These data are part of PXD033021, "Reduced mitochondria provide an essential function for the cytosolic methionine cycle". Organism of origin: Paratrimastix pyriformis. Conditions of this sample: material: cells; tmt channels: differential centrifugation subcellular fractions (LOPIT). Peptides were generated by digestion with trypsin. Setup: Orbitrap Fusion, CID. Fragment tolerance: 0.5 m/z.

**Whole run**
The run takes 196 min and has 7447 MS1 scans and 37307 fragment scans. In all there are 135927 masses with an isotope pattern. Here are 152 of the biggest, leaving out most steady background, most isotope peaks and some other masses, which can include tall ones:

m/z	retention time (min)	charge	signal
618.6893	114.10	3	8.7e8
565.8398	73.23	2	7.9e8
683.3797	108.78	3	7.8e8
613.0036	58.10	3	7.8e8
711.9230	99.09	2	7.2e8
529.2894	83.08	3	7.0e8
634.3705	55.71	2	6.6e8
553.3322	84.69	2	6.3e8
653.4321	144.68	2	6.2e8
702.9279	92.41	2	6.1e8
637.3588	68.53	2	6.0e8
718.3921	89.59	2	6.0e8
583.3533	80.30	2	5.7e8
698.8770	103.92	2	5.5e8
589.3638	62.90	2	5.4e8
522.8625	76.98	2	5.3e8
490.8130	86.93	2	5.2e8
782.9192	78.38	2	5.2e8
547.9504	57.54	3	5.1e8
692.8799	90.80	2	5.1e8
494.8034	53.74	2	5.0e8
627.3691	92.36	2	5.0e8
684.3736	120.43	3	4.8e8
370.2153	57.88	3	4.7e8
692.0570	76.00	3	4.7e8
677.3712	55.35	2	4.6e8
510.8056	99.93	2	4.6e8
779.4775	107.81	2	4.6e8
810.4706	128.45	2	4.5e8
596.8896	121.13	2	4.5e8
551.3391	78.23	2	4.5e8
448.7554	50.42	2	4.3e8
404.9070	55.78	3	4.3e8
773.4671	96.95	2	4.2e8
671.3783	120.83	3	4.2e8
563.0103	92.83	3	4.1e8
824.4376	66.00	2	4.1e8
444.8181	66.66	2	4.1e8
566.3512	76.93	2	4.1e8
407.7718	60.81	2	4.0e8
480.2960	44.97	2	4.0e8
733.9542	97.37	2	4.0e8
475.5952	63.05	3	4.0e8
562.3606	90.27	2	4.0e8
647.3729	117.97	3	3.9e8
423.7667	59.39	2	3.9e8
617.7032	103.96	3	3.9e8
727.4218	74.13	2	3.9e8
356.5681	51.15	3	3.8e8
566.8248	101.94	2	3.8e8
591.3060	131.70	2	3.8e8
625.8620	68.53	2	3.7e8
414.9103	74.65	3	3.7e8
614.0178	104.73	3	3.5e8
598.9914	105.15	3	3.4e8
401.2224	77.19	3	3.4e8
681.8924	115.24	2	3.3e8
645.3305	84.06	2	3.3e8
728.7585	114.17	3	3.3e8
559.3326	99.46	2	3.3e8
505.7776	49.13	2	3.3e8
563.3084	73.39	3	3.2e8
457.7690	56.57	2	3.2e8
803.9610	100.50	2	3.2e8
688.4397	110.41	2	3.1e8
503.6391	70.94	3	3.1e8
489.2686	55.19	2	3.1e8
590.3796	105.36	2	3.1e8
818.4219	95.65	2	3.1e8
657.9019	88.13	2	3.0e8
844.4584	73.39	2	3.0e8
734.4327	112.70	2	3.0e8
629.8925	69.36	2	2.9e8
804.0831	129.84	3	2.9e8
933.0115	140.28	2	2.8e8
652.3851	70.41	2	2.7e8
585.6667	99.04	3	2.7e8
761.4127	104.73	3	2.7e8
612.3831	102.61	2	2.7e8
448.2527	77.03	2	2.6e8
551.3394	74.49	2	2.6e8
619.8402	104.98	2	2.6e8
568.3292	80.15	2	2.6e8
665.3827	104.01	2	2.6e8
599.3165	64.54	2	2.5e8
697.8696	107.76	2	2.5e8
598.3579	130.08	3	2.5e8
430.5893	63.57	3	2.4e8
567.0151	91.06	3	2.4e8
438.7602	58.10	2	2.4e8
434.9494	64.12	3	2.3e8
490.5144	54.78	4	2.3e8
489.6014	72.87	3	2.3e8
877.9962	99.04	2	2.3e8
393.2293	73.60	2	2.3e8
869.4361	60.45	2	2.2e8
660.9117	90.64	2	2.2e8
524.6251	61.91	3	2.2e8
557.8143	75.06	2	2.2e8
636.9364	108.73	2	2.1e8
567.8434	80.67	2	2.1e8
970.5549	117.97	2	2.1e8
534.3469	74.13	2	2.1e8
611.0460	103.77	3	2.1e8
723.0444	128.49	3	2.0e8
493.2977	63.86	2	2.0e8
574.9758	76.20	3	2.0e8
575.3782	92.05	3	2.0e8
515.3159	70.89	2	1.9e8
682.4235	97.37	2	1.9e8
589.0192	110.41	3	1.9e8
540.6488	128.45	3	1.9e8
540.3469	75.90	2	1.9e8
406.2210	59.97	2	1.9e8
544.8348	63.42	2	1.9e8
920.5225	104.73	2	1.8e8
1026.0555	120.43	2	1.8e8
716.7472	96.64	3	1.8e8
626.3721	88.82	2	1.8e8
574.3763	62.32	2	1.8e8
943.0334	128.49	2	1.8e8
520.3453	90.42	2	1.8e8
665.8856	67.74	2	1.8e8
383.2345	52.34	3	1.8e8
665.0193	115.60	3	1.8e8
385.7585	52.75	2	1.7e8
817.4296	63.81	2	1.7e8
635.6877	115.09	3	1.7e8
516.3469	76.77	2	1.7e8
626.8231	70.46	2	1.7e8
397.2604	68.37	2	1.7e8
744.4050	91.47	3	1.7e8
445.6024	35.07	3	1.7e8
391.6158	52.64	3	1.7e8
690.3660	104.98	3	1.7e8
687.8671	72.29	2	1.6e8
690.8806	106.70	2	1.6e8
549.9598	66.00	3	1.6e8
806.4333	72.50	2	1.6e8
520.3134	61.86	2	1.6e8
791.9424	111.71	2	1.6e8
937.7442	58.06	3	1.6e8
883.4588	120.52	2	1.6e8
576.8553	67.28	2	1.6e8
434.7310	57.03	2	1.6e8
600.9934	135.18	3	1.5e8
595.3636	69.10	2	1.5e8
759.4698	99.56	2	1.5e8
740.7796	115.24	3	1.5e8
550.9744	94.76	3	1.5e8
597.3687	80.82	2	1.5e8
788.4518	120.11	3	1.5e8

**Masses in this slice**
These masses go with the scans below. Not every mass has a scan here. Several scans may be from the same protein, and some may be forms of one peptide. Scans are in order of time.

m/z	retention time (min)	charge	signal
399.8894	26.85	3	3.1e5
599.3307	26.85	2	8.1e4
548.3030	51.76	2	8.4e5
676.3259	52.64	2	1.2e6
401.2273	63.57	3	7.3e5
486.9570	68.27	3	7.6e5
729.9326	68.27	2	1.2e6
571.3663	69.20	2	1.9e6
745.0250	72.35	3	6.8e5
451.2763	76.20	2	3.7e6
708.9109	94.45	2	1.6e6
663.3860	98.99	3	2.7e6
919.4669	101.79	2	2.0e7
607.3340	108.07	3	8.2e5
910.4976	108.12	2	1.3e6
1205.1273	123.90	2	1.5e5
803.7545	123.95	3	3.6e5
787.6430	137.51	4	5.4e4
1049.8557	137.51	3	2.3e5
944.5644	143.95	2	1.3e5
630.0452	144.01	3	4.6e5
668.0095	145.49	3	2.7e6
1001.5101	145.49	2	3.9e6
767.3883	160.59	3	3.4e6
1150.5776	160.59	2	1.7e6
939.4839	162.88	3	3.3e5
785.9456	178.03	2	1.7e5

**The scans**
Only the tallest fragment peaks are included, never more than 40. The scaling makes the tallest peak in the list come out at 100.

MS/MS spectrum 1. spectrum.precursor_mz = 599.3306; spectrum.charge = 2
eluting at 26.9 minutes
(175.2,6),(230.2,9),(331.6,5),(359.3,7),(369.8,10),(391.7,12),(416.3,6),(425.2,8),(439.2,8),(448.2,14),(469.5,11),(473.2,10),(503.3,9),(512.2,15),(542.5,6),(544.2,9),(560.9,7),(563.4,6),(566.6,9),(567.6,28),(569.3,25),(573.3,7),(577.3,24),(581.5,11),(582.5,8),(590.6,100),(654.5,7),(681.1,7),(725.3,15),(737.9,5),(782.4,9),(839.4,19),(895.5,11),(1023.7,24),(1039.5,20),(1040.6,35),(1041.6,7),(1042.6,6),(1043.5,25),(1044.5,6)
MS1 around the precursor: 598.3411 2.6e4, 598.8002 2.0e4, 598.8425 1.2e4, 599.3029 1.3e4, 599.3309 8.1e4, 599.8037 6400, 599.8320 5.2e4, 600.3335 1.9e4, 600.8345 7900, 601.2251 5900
Annotated peaks: 175.2 y1 +R; 416.3 y3 +IQ; 654.5 y5 +HT; 725.3 y6 +A; 839.4 y7 +N; 359.3 b1 +[TMT6plex]-E; 473.2 b2 +N; 544.2 b3 +A; 681.1 b4 +H; 782.4 b5 +T; 391.7 b5++; 895.5 b6 +I; 1023.7 b7 +Q; 590.6 parent-H2O++
Likeliest peptide: [TMT6plex]-ENAHTIQR
Match confidence: highly likely, 90%

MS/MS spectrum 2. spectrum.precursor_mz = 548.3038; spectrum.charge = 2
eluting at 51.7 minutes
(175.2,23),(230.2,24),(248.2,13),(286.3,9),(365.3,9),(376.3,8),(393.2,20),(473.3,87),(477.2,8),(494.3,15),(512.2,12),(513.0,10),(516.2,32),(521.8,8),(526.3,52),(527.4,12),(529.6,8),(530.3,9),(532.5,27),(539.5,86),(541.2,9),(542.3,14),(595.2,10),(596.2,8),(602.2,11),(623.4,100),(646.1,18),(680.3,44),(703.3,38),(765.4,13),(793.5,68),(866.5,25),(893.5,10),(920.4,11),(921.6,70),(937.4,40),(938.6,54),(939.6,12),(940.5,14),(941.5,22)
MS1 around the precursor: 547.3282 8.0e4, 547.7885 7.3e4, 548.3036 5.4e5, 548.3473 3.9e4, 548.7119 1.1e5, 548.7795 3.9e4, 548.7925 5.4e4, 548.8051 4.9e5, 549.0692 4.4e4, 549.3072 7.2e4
Annotated peaks: 175.2 y1 +R; 473.3 y4 +GLQ; 703.3 y6 +TE; 393.2 b1 +[TMT6plex]-Y; 494.3 b2 +T; 623.4 b3 +E; 680.3 b4 +G; 793.5 b5 +L; 921.6 b6 +Q; 286.3 y2-NH3; 477.2 b2-NH3; 365.3 a1; 539.5 parent-H2O++
Likeliest peptide: [TMT6plex]-YTEGLQR
Match confidence: almost certain, 99%

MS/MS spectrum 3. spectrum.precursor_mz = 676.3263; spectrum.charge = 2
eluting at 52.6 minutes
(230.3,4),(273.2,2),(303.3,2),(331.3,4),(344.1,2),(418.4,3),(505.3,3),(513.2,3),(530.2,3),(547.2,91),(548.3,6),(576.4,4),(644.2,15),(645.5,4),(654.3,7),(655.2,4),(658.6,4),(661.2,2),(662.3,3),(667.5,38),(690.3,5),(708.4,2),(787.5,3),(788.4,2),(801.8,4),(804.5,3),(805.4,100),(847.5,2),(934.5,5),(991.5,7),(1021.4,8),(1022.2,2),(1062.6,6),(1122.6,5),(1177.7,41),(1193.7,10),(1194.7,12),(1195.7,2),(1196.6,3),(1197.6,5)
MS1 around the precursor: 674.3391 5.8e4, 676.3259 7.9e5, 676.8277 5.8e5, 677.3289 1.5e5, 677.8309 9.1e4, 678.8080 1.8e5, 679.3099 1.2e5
Annotated peaks: 547.2 y4; 662.3 y5 +D; 847.5 y7 +AN; 934.5 y8 +S; 1021.4 y9 +S; 331.3 b1 +[TMT6plex]-T; 418.4 b2 +S; 505.3 b3 +S; 576.4 b4 +A; 690.3 b5 +N; 805.4 b6 +D; 991.5 b7 +W; 1062.6 b8 +A; 1177.7 b9 +D; 273.2 y2-NH3; 530.2 y4-NH3; 644.2 y5-H2O; 787.5 b6-H2O; 303.3 a1; 667.5 parent-H2O++; 1022.2 y9 13C
Likeliest peptide: [TMT6plex]-TSSANDWADR
Match confidence: almost certain, 99%

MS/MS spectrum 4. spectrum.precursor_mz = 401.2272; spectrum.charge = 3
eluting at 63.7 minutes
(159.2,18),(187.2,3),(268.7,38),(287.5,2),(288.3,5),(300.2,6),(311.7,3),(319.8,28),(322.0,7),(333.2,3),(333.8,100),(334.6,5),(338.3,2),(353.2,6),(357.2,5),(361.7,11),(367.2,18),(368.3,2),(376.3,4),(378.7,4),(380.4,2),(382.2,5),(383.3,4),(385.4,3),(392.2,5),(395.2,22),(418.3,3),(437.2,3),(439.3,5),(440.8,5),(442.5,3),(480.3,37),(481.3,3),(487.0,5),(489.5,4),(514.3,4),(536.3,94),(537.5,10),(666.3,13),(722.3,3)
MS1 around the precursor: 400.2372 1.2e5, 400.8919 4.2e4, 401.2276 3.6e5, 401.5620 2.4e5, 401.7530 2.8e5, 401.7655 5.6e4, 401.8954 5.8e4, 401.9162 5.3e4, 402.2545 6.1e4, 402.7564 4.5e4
Annotated peaks: 338.3 y2 +YR; 439.3 y3 +T; 536.3 y4 +P; 268.7 y4++; 722.3 y5 +W; 361.7 y5++; 418.3 y6++ +I; 367.2 b1 +[TMT6plex]-H; 480.3 b2 +I; 666.3 b3 +W; 333.8 b3++; 514.3 b6++ +PTY; 395.2 parent-H2O+++; 159.2 imm. W; 368.3 b1 13C; 481.3 b2 13C; 537.5 y4 13C
Likeliest peptide: [TMT6plex]-HIWPTYR
Match confidence: almost certain, 99%

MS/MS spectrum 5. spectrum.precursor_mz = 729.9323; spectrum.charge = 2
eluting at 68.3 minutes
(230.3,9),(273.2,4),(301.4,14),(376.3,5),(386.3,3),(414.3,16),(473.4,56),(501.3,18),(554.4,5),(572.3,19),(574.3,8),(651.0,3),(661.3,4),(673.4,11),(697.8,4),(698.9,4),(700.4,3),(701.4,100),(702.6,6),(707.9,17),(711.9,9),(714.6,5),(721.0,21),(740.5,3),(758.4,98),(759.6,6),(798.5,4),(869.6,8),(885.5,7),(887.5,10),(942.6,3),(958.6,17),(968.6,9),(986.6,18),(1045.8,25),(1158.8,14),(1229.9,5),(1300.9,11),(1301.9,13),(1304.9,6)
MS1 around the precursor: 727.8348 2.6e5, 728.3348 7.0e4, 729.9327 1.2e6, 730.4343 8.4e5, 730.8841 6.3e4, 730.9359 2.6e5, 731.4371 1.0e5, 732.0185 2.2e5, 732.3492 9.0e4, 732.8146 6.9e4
Annotated peaks: 376.3 y1 +K[TMT6plex]; 574.3 y3 +TP; 661.3 y4 +S; 758.4 y5 +P; 887.5 y6 +E; 958.6 y7 +A; 1045.8 y8 +S; 1158.8 y9 +L; 301.4 b1 +[TMT6plex]-A; 414.3 b2 +L; 501.3 b3 +S; 572.3 b4 +A; 701.4 b5 +E; 798.5 b6 +P; 885.5 b7 +S; 986.6 b8 +T; 740.5 y5-H2O; 869.6 y6-H2O; 554.4 b4-H2O; 968.6 b8-H2O; 273.2 a1; 386.3 a2; 673.4 a5; 473.4 y2 or a3; 721.0 parent-H2O++; 702.6 b5 13C; 759.6 y5 13C
Likeliest peptide: [TMT6plex]-ALSAEPSTPK[TMT6plex]
Match confidence: almost certain, 99%

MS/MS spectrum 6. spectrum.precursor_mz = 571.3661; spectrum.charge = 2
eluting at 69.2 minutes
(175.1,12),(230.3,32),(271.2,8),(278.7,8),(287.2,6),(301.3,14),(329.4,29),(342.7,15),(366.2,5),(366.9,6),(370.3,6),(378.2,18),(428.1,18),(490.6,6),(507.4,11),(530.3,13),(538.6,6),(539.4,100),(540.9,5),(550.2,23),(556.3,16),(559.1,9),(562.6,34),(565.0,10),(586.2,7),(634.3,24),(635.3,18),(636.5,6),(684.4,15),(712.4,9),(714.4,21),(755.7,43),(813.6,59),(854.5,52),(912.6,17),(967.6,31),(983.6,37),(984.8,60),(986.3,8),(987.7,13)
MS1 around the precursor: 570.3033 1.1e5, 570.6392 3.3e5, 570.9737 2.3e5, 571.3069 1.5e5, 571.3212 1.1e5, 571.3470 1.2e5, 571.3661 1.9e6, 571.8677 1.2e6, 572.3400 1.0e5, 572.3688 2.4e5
Annotated peaks: 175.1 y1 +R; 586.2 y5; 714.4 y6 +Q; 813.6 y7 +V; 329.4 b1 +[TMT6plex]-V; 556.3 b3 +VQ; 684.4 b4 +Q; 854.5 b6 +AV; 967.6 b7 +L; 271.2 y2-NH3; 370.3 y3-NH3; 539.4 b3-NH3; 301.3 a1; 562.6 parent-H2O++
Likeliest peptide: [TMT6plex]-VVQQAVLR
Match confidence: almost certain, 99%

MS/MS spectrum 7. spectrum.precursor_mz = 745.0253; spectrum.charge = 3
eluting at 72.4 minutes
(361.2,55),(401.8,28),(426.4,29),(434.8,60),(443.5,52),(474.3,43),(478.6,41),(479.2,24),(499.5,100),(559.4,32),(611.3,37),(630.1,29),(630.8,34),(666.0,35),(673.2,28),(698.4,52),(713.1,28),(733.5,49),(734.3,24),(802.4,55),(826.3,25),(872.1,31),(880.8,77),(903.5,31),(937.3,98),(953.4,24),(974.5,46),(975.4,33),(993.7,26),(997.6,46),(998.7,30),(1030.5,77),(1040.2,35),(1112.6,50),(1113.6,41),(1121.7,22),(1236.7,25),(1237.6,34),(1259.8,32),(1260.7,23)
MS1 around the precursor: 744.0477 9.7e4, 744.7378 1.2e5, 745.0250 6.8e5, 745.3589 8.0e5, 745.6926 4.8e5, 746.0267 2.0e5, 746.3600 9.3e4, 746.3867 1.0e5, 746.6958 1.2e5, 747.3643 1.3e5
Annotated peaks: 361.2 y2 +WR; 474.3 y3 +L; 611.3 y4 +H; 698.4 y5 +S; 826.3 y6 +Q; 997.6 y8 +GN; 499.5 y8++; 1112.6 y9 +D; 630.1 y10++ +F; 666.0 y11++ +A; 559.4 b4; 802.4 b6 +NE; 401.8 b6++; 903.5 b7 +T; 974.5 b8 +A; 1121.7 b9 +F; 1236.7 b10 +D; 880.8 b15++; 937.3 b16++ +L; 975.4 b8 13C; 998.7 y8 13C; 1113.6 y9 13C
Likeliest peptide: [TMT6plex]-SAGNNETAFDGNQSHLWR
Match confidence: almost certain, 99%

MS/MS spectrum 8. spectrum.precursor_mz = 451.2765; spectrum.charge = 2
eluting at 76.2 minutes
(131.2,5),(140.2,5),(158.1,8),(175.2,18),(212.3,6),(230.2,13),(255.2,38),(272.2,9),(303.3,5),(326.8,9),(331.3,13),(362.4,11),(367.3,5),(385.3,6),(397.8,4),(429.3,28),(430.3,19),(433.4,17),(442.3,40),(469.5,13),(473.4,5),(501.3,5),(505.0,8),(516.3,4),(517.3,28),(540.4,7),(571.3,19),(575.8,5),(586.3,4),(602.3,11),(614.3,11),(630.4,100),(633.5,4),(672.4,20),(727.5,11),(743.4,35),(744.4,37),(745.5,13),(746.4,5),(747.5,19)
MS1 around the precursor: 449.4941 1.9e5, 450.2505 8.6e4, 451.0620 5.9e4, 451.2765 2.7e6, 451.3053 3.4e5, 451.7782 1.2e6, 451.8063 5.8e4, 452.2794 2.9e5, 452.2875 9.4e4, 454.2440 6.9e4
Annotated peaks: nothing assigned
Likeliest peptide: none found

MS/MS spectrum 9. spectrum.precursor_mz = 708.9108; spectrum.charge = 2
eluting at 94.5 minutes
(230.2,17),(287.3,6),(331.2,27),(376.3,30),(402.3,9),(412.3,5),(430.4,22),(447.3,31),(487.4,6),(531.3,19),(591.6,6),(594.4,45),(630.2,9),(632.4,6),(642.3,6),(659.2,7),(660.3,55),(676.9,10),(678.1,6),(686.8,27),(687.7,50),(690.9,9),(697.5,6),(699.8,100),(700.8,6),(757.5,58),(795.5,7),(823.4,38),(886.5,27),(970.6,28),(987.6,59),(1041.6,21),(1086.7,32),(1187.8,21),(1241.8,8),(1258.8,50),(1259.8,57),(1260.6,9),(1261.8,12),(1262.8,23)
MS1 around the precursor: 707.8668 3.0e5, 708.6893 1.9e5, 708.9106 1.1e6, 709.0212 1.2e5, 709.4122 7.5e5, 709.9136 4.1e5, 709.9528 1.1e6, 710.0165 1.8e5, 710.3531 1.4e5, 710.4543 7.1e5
Annotated peaks: 376.3 y1 +K[TMT6plex]; 447.3 y2 +A; 594.4 y3 +F; 757.5 y4 +Y; 886.5 y5 +E; 987.6 y6 +T; 1086.7 y7 +V; 331.2 b1 +[TMT6plex]-T; 430.4 b2 +V; 531.3 b3 +T; 660.3 b4 +E; 823.4 b5 +Y; 970.6 b6 +F; 1041.6 b7 +A; 412.3 b2-H2O; 642.3 b4-H2O; 402.3 a2; 632.4 a4; 795.5 a5; 699.8 parent-H2O++
Likeliest peptide: [TMT6plex]-TVTEYFAK[TMT6plex]
Match confidence: almost certain, 99%

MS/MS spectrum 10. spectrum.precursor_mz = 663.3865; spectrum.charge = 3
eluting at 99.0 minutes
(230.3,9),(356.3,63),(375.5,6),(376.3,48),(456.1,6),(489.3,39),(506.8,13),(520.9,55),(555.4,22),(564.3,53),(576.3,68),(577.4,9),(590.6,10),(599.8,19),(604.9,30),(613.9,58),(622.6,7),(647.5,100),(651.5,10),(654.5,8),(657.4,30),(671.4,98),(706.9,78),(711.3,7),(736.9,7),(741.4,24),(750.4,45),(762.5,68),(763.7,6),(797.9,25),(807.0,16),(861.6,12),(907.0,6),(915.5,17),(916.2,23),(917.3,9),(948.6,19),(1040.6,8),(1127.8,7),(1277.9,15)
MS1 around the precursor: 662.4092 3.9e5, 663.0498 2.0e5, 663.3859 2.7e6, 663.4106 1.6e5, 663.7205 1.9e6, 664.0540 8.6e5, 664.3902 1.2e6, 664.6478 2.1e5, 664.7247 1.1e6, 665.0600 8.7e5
Annotated peaks: 376.3 y1 +K[TMT6plex]; 489.3 y2 +L; 576.3 y3 +S; 647.5 y4 +A; 762.5 y5 +D; 861.6 y6 +V; 948.6 y7 +S; 1277.9 y10 +SLE; 711.3 b4; 356.3 b4++; 456.1 b6++ +SL; 1040.6 b7 +E; 520.9 b7++; 1127.8 b8 +S; 564.3 b8++; 613.9 b9++ +V; 671.4 b10++ +D; 706.9 b11++ +A; 750.4 b12++ +S; 807.0 b13++ +L; 555.4 b8-H2O++; 604.9 b9-H2O++; 741.4 b12-H2O++; 797.9 b13-H2O++; 657.4 parent-H2O+++; 577.4 y3 13C; 763.7 y5 13C
Likeliest peptide: [TMT6plex]-IRPDSLESVDASLK[TMT6plex]
Match confidence: almost certain, 99%

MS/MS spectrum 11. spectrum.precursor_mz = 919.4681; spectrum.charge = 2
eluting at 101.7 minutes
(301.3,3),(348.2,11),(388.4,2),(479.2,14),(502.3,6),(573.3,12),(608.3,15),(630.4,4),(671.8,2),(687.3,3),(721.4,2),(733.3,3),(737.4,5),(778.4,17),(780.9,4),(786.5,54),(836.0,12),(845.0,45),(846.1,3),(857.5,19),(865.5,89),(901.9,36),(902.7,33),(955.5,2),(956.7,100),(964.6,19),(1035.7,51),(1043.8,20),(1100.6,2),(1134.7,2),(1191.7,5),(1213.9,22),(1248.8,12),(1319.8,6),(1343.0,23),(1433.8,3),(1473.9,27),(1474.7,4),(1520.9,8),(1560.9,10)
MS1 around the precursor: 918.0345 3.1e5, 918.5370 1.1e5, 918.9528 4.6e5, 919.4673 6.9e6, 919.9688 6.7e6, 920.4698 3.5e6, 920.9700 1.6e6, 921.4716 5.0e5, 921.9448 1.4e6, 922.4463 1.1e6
Annotated peaks: nothing assigned
Likeliest peptide: none found

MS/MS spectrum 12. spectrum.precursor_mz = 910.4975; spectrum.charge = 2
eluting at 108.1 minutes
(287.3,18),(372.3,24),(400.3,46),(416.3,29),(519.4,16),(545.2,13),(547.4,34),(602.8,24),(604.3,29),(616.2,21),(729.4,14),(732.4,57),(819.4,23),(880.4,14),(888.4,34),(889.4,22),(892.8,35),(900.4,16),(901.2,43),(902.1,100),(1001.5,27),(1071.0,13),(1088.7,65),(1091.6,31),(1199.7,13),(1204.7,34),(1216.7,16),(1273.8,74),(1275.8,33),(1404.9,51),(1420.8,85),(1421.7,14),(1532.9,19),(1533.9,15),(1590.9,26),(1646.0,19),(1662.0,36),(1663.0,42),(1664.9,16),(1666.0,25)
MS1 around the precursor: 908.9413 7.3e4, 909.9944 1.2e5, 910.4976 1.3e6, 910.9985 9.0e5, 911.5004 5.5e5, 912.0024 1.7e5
Annotated peaks: 416.3 y3 +QLR; 616.2 y5 +AE; 729.4 y6 +L; 900.4 y8 +GN; 1001.5 y9 +T; 1088.7 y10 +S; 1216.7 y11 +Q; 1273.8 y12 +G; 1420.8 y13 +F; 287.3 b1 +[TMT6plex]-G; 400.3 b2 +I; 547.4 b3 +F; 604.3 b4 +G; 732.4 b5 +Q; 819.4 b6 +S; 1091.6 b9 +TGN; 1204.7 b10 +L; 1275.8 b11 +A; 1404.9 b12 +E; 1532.9 b13 +Q; 1646.0 b14 +L; 1199.7 y11-NH3; 372.3 a2; 519.4 a3; 545.2 y4 or y10++; 901.2 parent-H2O++; 1421.7 y13 13C
Likeliest peptide: [TMT6plex]-GIFGQSTGNLAEQLR
Match confidence: almost certain, 99%

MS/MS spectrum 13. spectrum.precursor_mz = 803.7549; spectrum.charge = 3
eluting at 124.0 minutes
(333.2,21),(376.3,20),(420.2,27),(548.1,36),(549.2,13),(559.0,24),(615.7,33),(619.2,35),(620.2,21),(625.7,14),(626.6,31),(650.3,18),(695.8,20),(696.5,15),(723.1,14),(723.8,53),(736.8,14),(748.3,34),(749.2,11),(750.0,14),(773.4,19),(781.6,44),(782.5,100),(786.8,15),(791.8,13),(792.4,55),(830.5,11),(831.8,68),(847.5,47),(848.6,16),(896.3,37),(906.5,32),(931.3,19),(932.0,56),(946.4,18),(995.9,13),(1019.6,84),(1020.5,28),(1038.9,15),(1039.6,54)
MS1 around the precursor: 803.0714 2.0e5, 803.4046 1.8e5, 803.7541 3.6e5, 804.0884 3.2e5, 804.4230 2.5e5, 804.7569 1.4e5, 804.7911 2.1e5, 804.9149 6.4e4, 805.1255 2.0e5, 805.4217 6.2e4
Annotated peaks: 333.2 y3 +GTR; 420.2 y4 +S; 619.2 y6 +AQ; 748.3 y7 +E; 847.5 y8 +V; 946.4 y9 +V; 695.8 y13++; 906.5 b8; 1019.6 b9 +L; 559.0 b10++ +P; 615.7 b11++ +I; 831.8 b15++; 896.3 b16++ +E; 932.0 b17++ +A; 995.9 b18++ +Q; 749.2 y7 13C; 848.6 y8 13C; 1020.5 b9 13C
Likeliest peptide: [TMT6plex]-GTGTSSGELPISFVVEAQSGTR
Match confidence: highly likely, 90%

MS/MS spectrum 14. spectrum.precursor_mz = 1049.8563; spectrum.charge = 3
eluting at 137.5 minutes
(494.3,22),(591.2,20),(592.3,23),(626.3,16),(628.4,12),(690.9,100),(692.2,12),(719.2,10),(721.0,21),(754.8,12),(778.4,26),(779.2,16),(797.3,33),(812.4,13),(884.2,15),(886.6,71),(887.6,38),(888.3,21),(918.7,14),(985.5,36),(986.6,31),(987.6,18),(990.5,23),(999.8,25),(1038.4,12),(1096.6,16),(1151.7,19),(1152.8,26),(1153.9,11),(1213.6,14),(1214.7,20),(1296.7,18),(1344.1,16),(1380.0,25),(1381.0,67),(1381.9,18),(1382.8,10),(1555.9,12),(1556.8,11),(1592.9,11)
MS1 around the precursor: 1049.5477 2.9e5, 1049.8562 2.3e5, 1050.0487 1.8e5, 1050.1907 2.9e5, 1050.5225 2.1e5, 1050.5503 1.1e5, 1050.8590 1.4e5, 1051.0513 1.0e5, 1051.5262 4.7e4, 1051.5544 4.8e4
Annotated peaks: 626.3 y3 +YSK[TMT6plex]; 812.4 y4 +W; 1151.7 y7 +PLE; 692.2 y10++ +SGS; 1592.9 y12 +PL; 797.3 y12++; 721.0 b10++; 1555.9 b11 +D; 778.4 b11++; 1556.8 b11 13C
Likeliest peptide: [TMT6plex]-IAHC[Carbamidomethyl]WEVEGEDPLSGSPLEWYSK[TMT6plex]
Match confidence: highly likely, 90%

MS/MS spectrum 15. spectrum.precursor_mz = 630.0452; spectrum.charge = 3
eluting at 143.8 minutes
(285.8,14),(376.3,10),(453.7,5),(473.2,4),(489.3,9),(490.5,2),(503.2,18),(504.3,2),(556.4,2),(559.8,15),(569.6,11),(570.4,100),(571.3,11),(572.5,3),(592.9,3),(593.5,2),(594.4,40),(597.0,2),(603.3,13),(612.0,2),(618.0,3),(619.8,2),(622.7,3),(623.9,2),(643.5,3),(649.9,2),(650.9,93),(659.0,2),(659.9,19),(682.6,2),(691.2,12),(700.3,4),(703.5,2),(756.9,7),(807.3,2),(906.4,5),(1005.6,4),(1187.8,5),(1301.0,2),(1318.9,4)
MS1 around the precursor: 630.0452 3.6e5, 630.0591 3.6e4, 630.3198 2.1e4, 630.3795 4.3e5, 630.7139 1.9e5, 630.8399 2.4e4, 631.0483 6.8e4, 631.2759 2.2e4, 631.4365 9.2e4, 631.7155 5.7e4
Annotated peaks: 376.3 y1 +K[TMT6plex]; 473.2 y2 +P; 570.4 y3 +P; 285.8 y3++; 807.3 b5; 906.4 b6 +V; 453.7 b6++; 1005.6 b7 +V; 503.2 b7++; 559.8 b8++ +L; 603.3 b9++ +S; 1318.9 b10 +L; 659.9 b10++; 1187.8 b9-H2O; 594.4 b9-H2O++; 650.9 b10-H2O++; 571.3 y3 13C
Likeliest peptide: [TMT6plex]-EVSFDVVLSLPPK[TMT6plex]
Match confidence: almost certain, 99%

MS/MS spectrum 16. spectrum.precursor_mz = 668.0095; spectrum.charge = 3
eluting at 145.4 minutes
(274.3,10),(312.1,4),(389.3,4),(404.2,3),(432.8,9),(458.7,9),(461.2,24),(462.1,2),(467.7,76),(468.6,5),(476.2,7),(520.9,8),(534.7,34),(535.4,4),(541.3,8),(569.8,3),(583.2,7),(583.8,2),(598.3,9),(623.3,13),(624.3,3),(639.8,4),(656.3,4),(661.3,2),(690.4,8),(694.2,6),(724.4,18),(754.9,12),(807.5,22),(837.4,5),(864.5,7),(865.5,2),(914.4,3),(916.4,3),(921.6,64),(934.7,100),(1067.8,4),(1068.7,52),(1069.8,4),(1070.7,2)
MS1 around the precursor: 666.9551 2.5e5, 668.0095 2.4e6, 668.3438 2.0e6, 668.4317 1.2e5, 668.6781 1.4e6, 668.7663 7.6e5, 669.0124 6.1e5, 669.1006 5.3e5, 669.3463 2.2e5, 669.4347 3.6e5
Annotated peaks: 274.3 y2 +VR; 389.3 y3 +D; 476.2 y4 +S; 724.4 y6 +TF; 837.4 y7 +L; 934.7 y8 +P; 467.7 y8++; 541.3 y9++ +F; 569.8 y10++ +G; 598.3 y11++ +G; 694.2 b4; 864.5 b6 +LG; 432.8 b6++; 921.6 b7 +G; 461.2 b7++; 1068.7 b8 +F; 534.7 b8++; 914.4 b15++; 458.7 y8-H2O++; 754.9 b12-H2O++; 623.3 y5 or b3; 807.5 b5 or b13++; 865.5 b6 13C; 1069.8 b8 13C
Likeliest peptide: [TMT6plex]-YDDALGGFPLTFSDVR
Match confidence: almost certain, 99%

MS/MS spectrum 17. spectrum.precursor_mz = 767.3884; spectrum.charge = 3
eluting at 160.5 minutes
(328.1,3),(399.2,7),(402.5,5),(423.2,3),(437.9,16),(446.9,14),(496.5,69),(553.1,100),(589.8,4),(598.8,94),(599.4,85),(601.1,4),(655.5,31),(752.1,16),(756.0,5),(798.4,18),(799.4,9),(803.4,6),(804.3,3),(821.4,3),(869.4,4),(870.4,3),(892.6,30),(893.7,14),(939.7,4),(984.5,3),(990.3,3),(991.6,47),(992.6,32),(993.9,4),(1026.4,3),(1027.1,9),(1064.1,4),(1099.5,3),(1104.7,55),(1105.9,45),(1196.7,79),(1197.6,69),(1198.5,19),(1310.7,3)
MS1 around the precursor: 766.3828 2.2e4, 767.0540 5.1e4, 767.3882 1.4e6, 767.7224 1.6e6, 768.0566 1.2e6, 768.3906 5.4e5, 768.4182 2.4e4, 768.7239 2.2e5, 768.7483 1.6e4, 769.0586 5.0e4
Annotated peaks: 423.2 y3 +TFR; 798.4 y6 +PMF; 869.4 y7 +A; 984.5 y8 +D; 1099.5 y9 +D; 1196.7 y10 +P; 598.8 y10++; 655.5 y11++ +I; 821.4 b5; 892.6 b6 +A; 446.9 b6++; 991.6 b7 +V; 496.5 b7++; 1104.7 b8 +I; 553.1 b8++; 752.1 b12++; 939.7 b15++ +PMF; 990.3 b16++ +T; 799.4 y6 13C; 870.4 y7 13C; 893.7 b6 13C; 992.6 b7 13C; 1105.9 b8 13C; 1197.6 y10 13C
Likeliest peptide: [TMT6plex]-FLDESAVIPDDAPMFTFR
Match confidence: almost certain, 99%

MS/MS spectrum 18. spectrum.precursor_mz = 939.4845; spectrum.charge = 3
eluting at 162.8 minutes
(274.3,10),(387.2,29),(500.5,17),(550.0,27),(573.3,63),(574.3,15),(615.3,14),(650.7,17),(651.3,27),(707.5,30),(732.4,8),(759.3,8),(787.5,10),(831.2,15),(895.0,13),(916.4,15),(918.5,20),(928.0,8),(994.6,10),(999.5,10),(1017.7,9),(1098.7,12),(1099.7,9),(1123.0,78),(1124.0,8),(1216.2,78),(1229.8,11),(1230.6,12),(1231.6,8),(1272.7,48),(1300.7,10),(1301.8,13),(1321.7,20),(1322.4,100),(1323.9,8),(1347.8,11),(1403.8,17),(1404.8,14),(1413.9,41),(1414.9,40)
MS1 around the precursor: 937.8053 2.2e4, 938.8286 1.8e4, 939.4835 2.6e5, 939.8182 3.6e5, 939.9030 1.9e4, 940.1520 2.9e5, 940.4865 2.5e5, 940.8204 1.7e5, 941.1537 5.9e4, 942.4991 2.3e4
Annotated peaks: 274.3 y2 +VR; 387.2 y3 +L; 573.3 y4 +W; 787.5 y6 +DV; 916.4 y7 +E; 1403.8 y12; 759.3 y13++ +I; 999.5 b7; 500.5 b7++; 1098.7 b8 +V; 1229.8 b9 +M; 615.3 b9++; 1300.7 b10 +A; 1413.9 b11 +I; 707.5 b11++; 1123.0 b19++; 1321.7 b22++ +WLV; 550.0 b8++ or y9-H2O++; 574.3 y4 13C; 1099.7 b8 13C; 1404.8 y12 13C; 1414.9 b11 13C
Likeliest peptide: [TMT6plex]-LVEGQNEVMAIGDDSLEDVWLVR
Match confidence: almost certain, 99%

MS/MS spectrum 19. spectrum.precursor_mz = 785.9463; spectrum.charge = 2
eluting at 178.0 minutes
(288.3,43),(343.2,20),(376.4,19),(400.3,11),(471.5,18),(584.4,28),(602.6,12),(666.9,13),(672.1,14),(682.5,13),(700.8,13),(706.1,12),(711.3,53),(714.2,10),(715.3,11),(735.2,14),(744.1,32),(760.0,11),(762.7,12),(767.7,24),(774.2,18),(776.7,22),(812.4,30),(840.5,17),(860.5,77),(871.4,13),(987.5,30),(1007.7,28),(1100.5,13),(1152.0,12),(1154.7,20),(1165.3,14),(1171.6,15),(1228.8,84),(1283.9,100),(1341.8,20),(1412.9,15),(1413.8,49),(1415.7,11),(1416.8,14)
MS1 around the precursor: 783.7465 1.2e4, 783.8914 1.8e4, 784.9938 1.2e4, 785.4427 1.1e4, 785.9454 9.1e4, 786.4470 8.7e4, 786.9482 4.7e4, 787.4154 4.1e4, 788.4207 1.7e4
Annotated peaks: 288.3 y2 +LR; 711.3 y5 +FFE; 840.5 y6 +E; 987.5 y7 +F; 1100.5 y8 +L; 1171.6 y9 +A; 1228.8 y10 +G; 343.2 b1 +[TMT6plex]-I; 400.3 b2 +G; 471.5 b3 +A; 584.4 b4 +L; 860.5 b6 +FE; 1007.7 b7 +F; 1154.7 b8 +F; 1283.9 b9 +E
Likeliest peptide: [TMT6plex]-IGALFEFFELR
Match confidence: almost certain, 99%

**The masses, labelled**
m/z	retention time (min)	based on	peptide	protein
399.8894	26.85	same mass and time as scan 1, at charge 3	[TMT6plex]-ENAHTIQR	Transmembrane protein (A0ABQ8UFN6)
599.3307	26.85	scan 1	[TMT6plex]-ENAHTIQR	Transmembrane protein (A0ABQ8UFN6)
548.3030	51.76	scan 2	[TMT6plex]-YTEGLQR	Cation channel family protein (A0ABQ8UZM6)
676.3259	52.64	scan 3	[TMT6plex]-TSSANDWADR	Cation channel family protein (A0ABQ8UZM6)
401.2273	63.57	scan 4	[TMT6plex]-HIWPTYR	Transmembrane protein (A0ABQ8UFN6)
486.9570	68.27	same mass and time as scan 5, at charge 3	[TMT6plex]-ALSAEPSTPK[TMT6plex]	Cation channel family protein (A0ABQ8UZM6)
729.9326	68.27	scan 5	[TMT6plex]-ALSAEPSTPK[TMT6plex]	Cation channel family protein (A0ABQ8UZM6)
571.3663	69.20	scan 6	[TMT6plex]-VVQQAVLR	Cation channel family protein (A0ABQ8UZM6)
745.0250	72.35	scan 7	[TMT6plex]-SAGNNETAFDGNQSHLWR	Cation channel family protein (A0ABQ8UZM6)
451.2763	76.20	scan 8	unassigned	-
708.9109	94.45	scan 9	[TMT6plex]-TVTEYFAK[TMT6plex]	Cation channel family protein (A0ABQ8UZM6)
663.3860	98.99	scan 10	[TMT6plex]-IRPDSLESVDASLK[TMT6plex]	Cation channel family protein (A0ABQ8UZM6)
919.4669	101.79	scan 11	unassigned	-
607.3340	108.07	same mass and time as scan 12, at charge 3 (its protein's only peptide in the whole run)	[TMT6plex]-GIFGQSTGNLAEQLR	SNF7 family protein (A0ABQ8UN83) (rests on one peptide)
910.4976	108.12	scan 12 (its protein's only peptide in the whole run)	[TMT6plex]-GIFGQSTGNLAEQLR	SNF7 family protein (A0ABQ8UN83) (rests on one peptide)
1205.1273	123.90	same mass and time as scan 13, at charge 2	[TMT6plex]-GTGTSSGELPISFVVEAQSGTR	Cation channel family protein (A0ABQ8UZM6)
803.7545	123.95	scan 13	[TMT6plex]-GTGTSSGELPISFVVEAQSGTR	Cation channel family protein (A0ABQ8UZM6)
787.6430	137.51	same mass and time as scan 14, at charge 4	[TMT6plex]-IAHC[Carbamidomethyl]WEVEGEDPLSGSPLEWYSK[TMT6plex]	Cation channel family protein (A0ABQ8UZM6)
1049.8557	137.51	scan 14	[TMT6plex]-IAHC[Carbamidomethyl]WEVEGEDPLSGSPLEWYSK[TMT6plex]	Cation channel family protein (A0ABQ8UZM6)
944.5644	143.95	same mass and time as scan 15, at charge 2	[TMT6plex]-EVSFDVVLSLPPK[TMT6plex]	DNA-directed RNA polymerase I subunit RPA43 (A0ABQ8U8G3)
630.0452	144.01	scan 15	[TMT6plex]-EVSFDVVLSLPPK[TMT6plex]	DNA-directed RNA polymerase I subunit RPA43 (A0ABQ8U8G3)
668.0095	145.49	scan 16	[TMT6plex]-YDDALGGFPLTFSDVR	DNA-directed RNA polymerase I subunit RPA43 (A0ABQ8U8G3)
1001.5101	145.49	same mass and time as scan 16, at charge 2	[TMT6plex]-YDDALGGFPLTFSDVR	DNA-directed RNA polymerase I subunit RPA43 (A0ABQ8U8G3)
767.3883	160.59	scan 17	[TMT6plex]-FLDESAVIPDDAPMFTFR	DNA-directed RNA polymerase I subunit RPA43 (A0ABQ8U8G3)
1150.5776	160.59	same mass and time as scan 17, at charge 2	[TMT6plex]-FLDESAVIPDDAPMFTFR	DNA-directed RNA polymerase I subunit RPA43 (A0ABQ8U8G3)
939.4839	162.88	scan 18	[TMT6plex]-LVEGQNEVMAIGDDSLEDVWLVR	Cation channel family protein (A0ABQ8UZM6)
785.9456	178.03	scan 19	[TMT6plex]-IGALFEFFELR	Cation channel family protein (A0ABQ8UZM6)

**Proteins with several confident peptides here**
- Scans 1 and 4: 2 peptides of Transmembrane protein (PAPYR_7479, A0ABQ8UFN6). These scans cover residues 36-43 and 347-353 of its 389 residues.
- Scans 2, 3, 5, 6, 7, 9, 10, 13, 14, 18 and 19: 11 peptides of Cation channel family protein (PAPYR_841, A0ABQ8UZM6). These scans cover residues 49-70, 189-211, 410-432, 458-467, 894-903, 1311-1317, 1661-1668, 1946-1953, 2107-2117, 2674-2691 and 2767-2780 of its 2857 residues.
- Scans 15, 16 and 17: 3 peptides of DNA-directed RNA polymerase I subunit RPA43 (PAPYR_10513, A0ABQ8U8G3). These scans cover residues 10-22 and 42-75 of its 384 residues.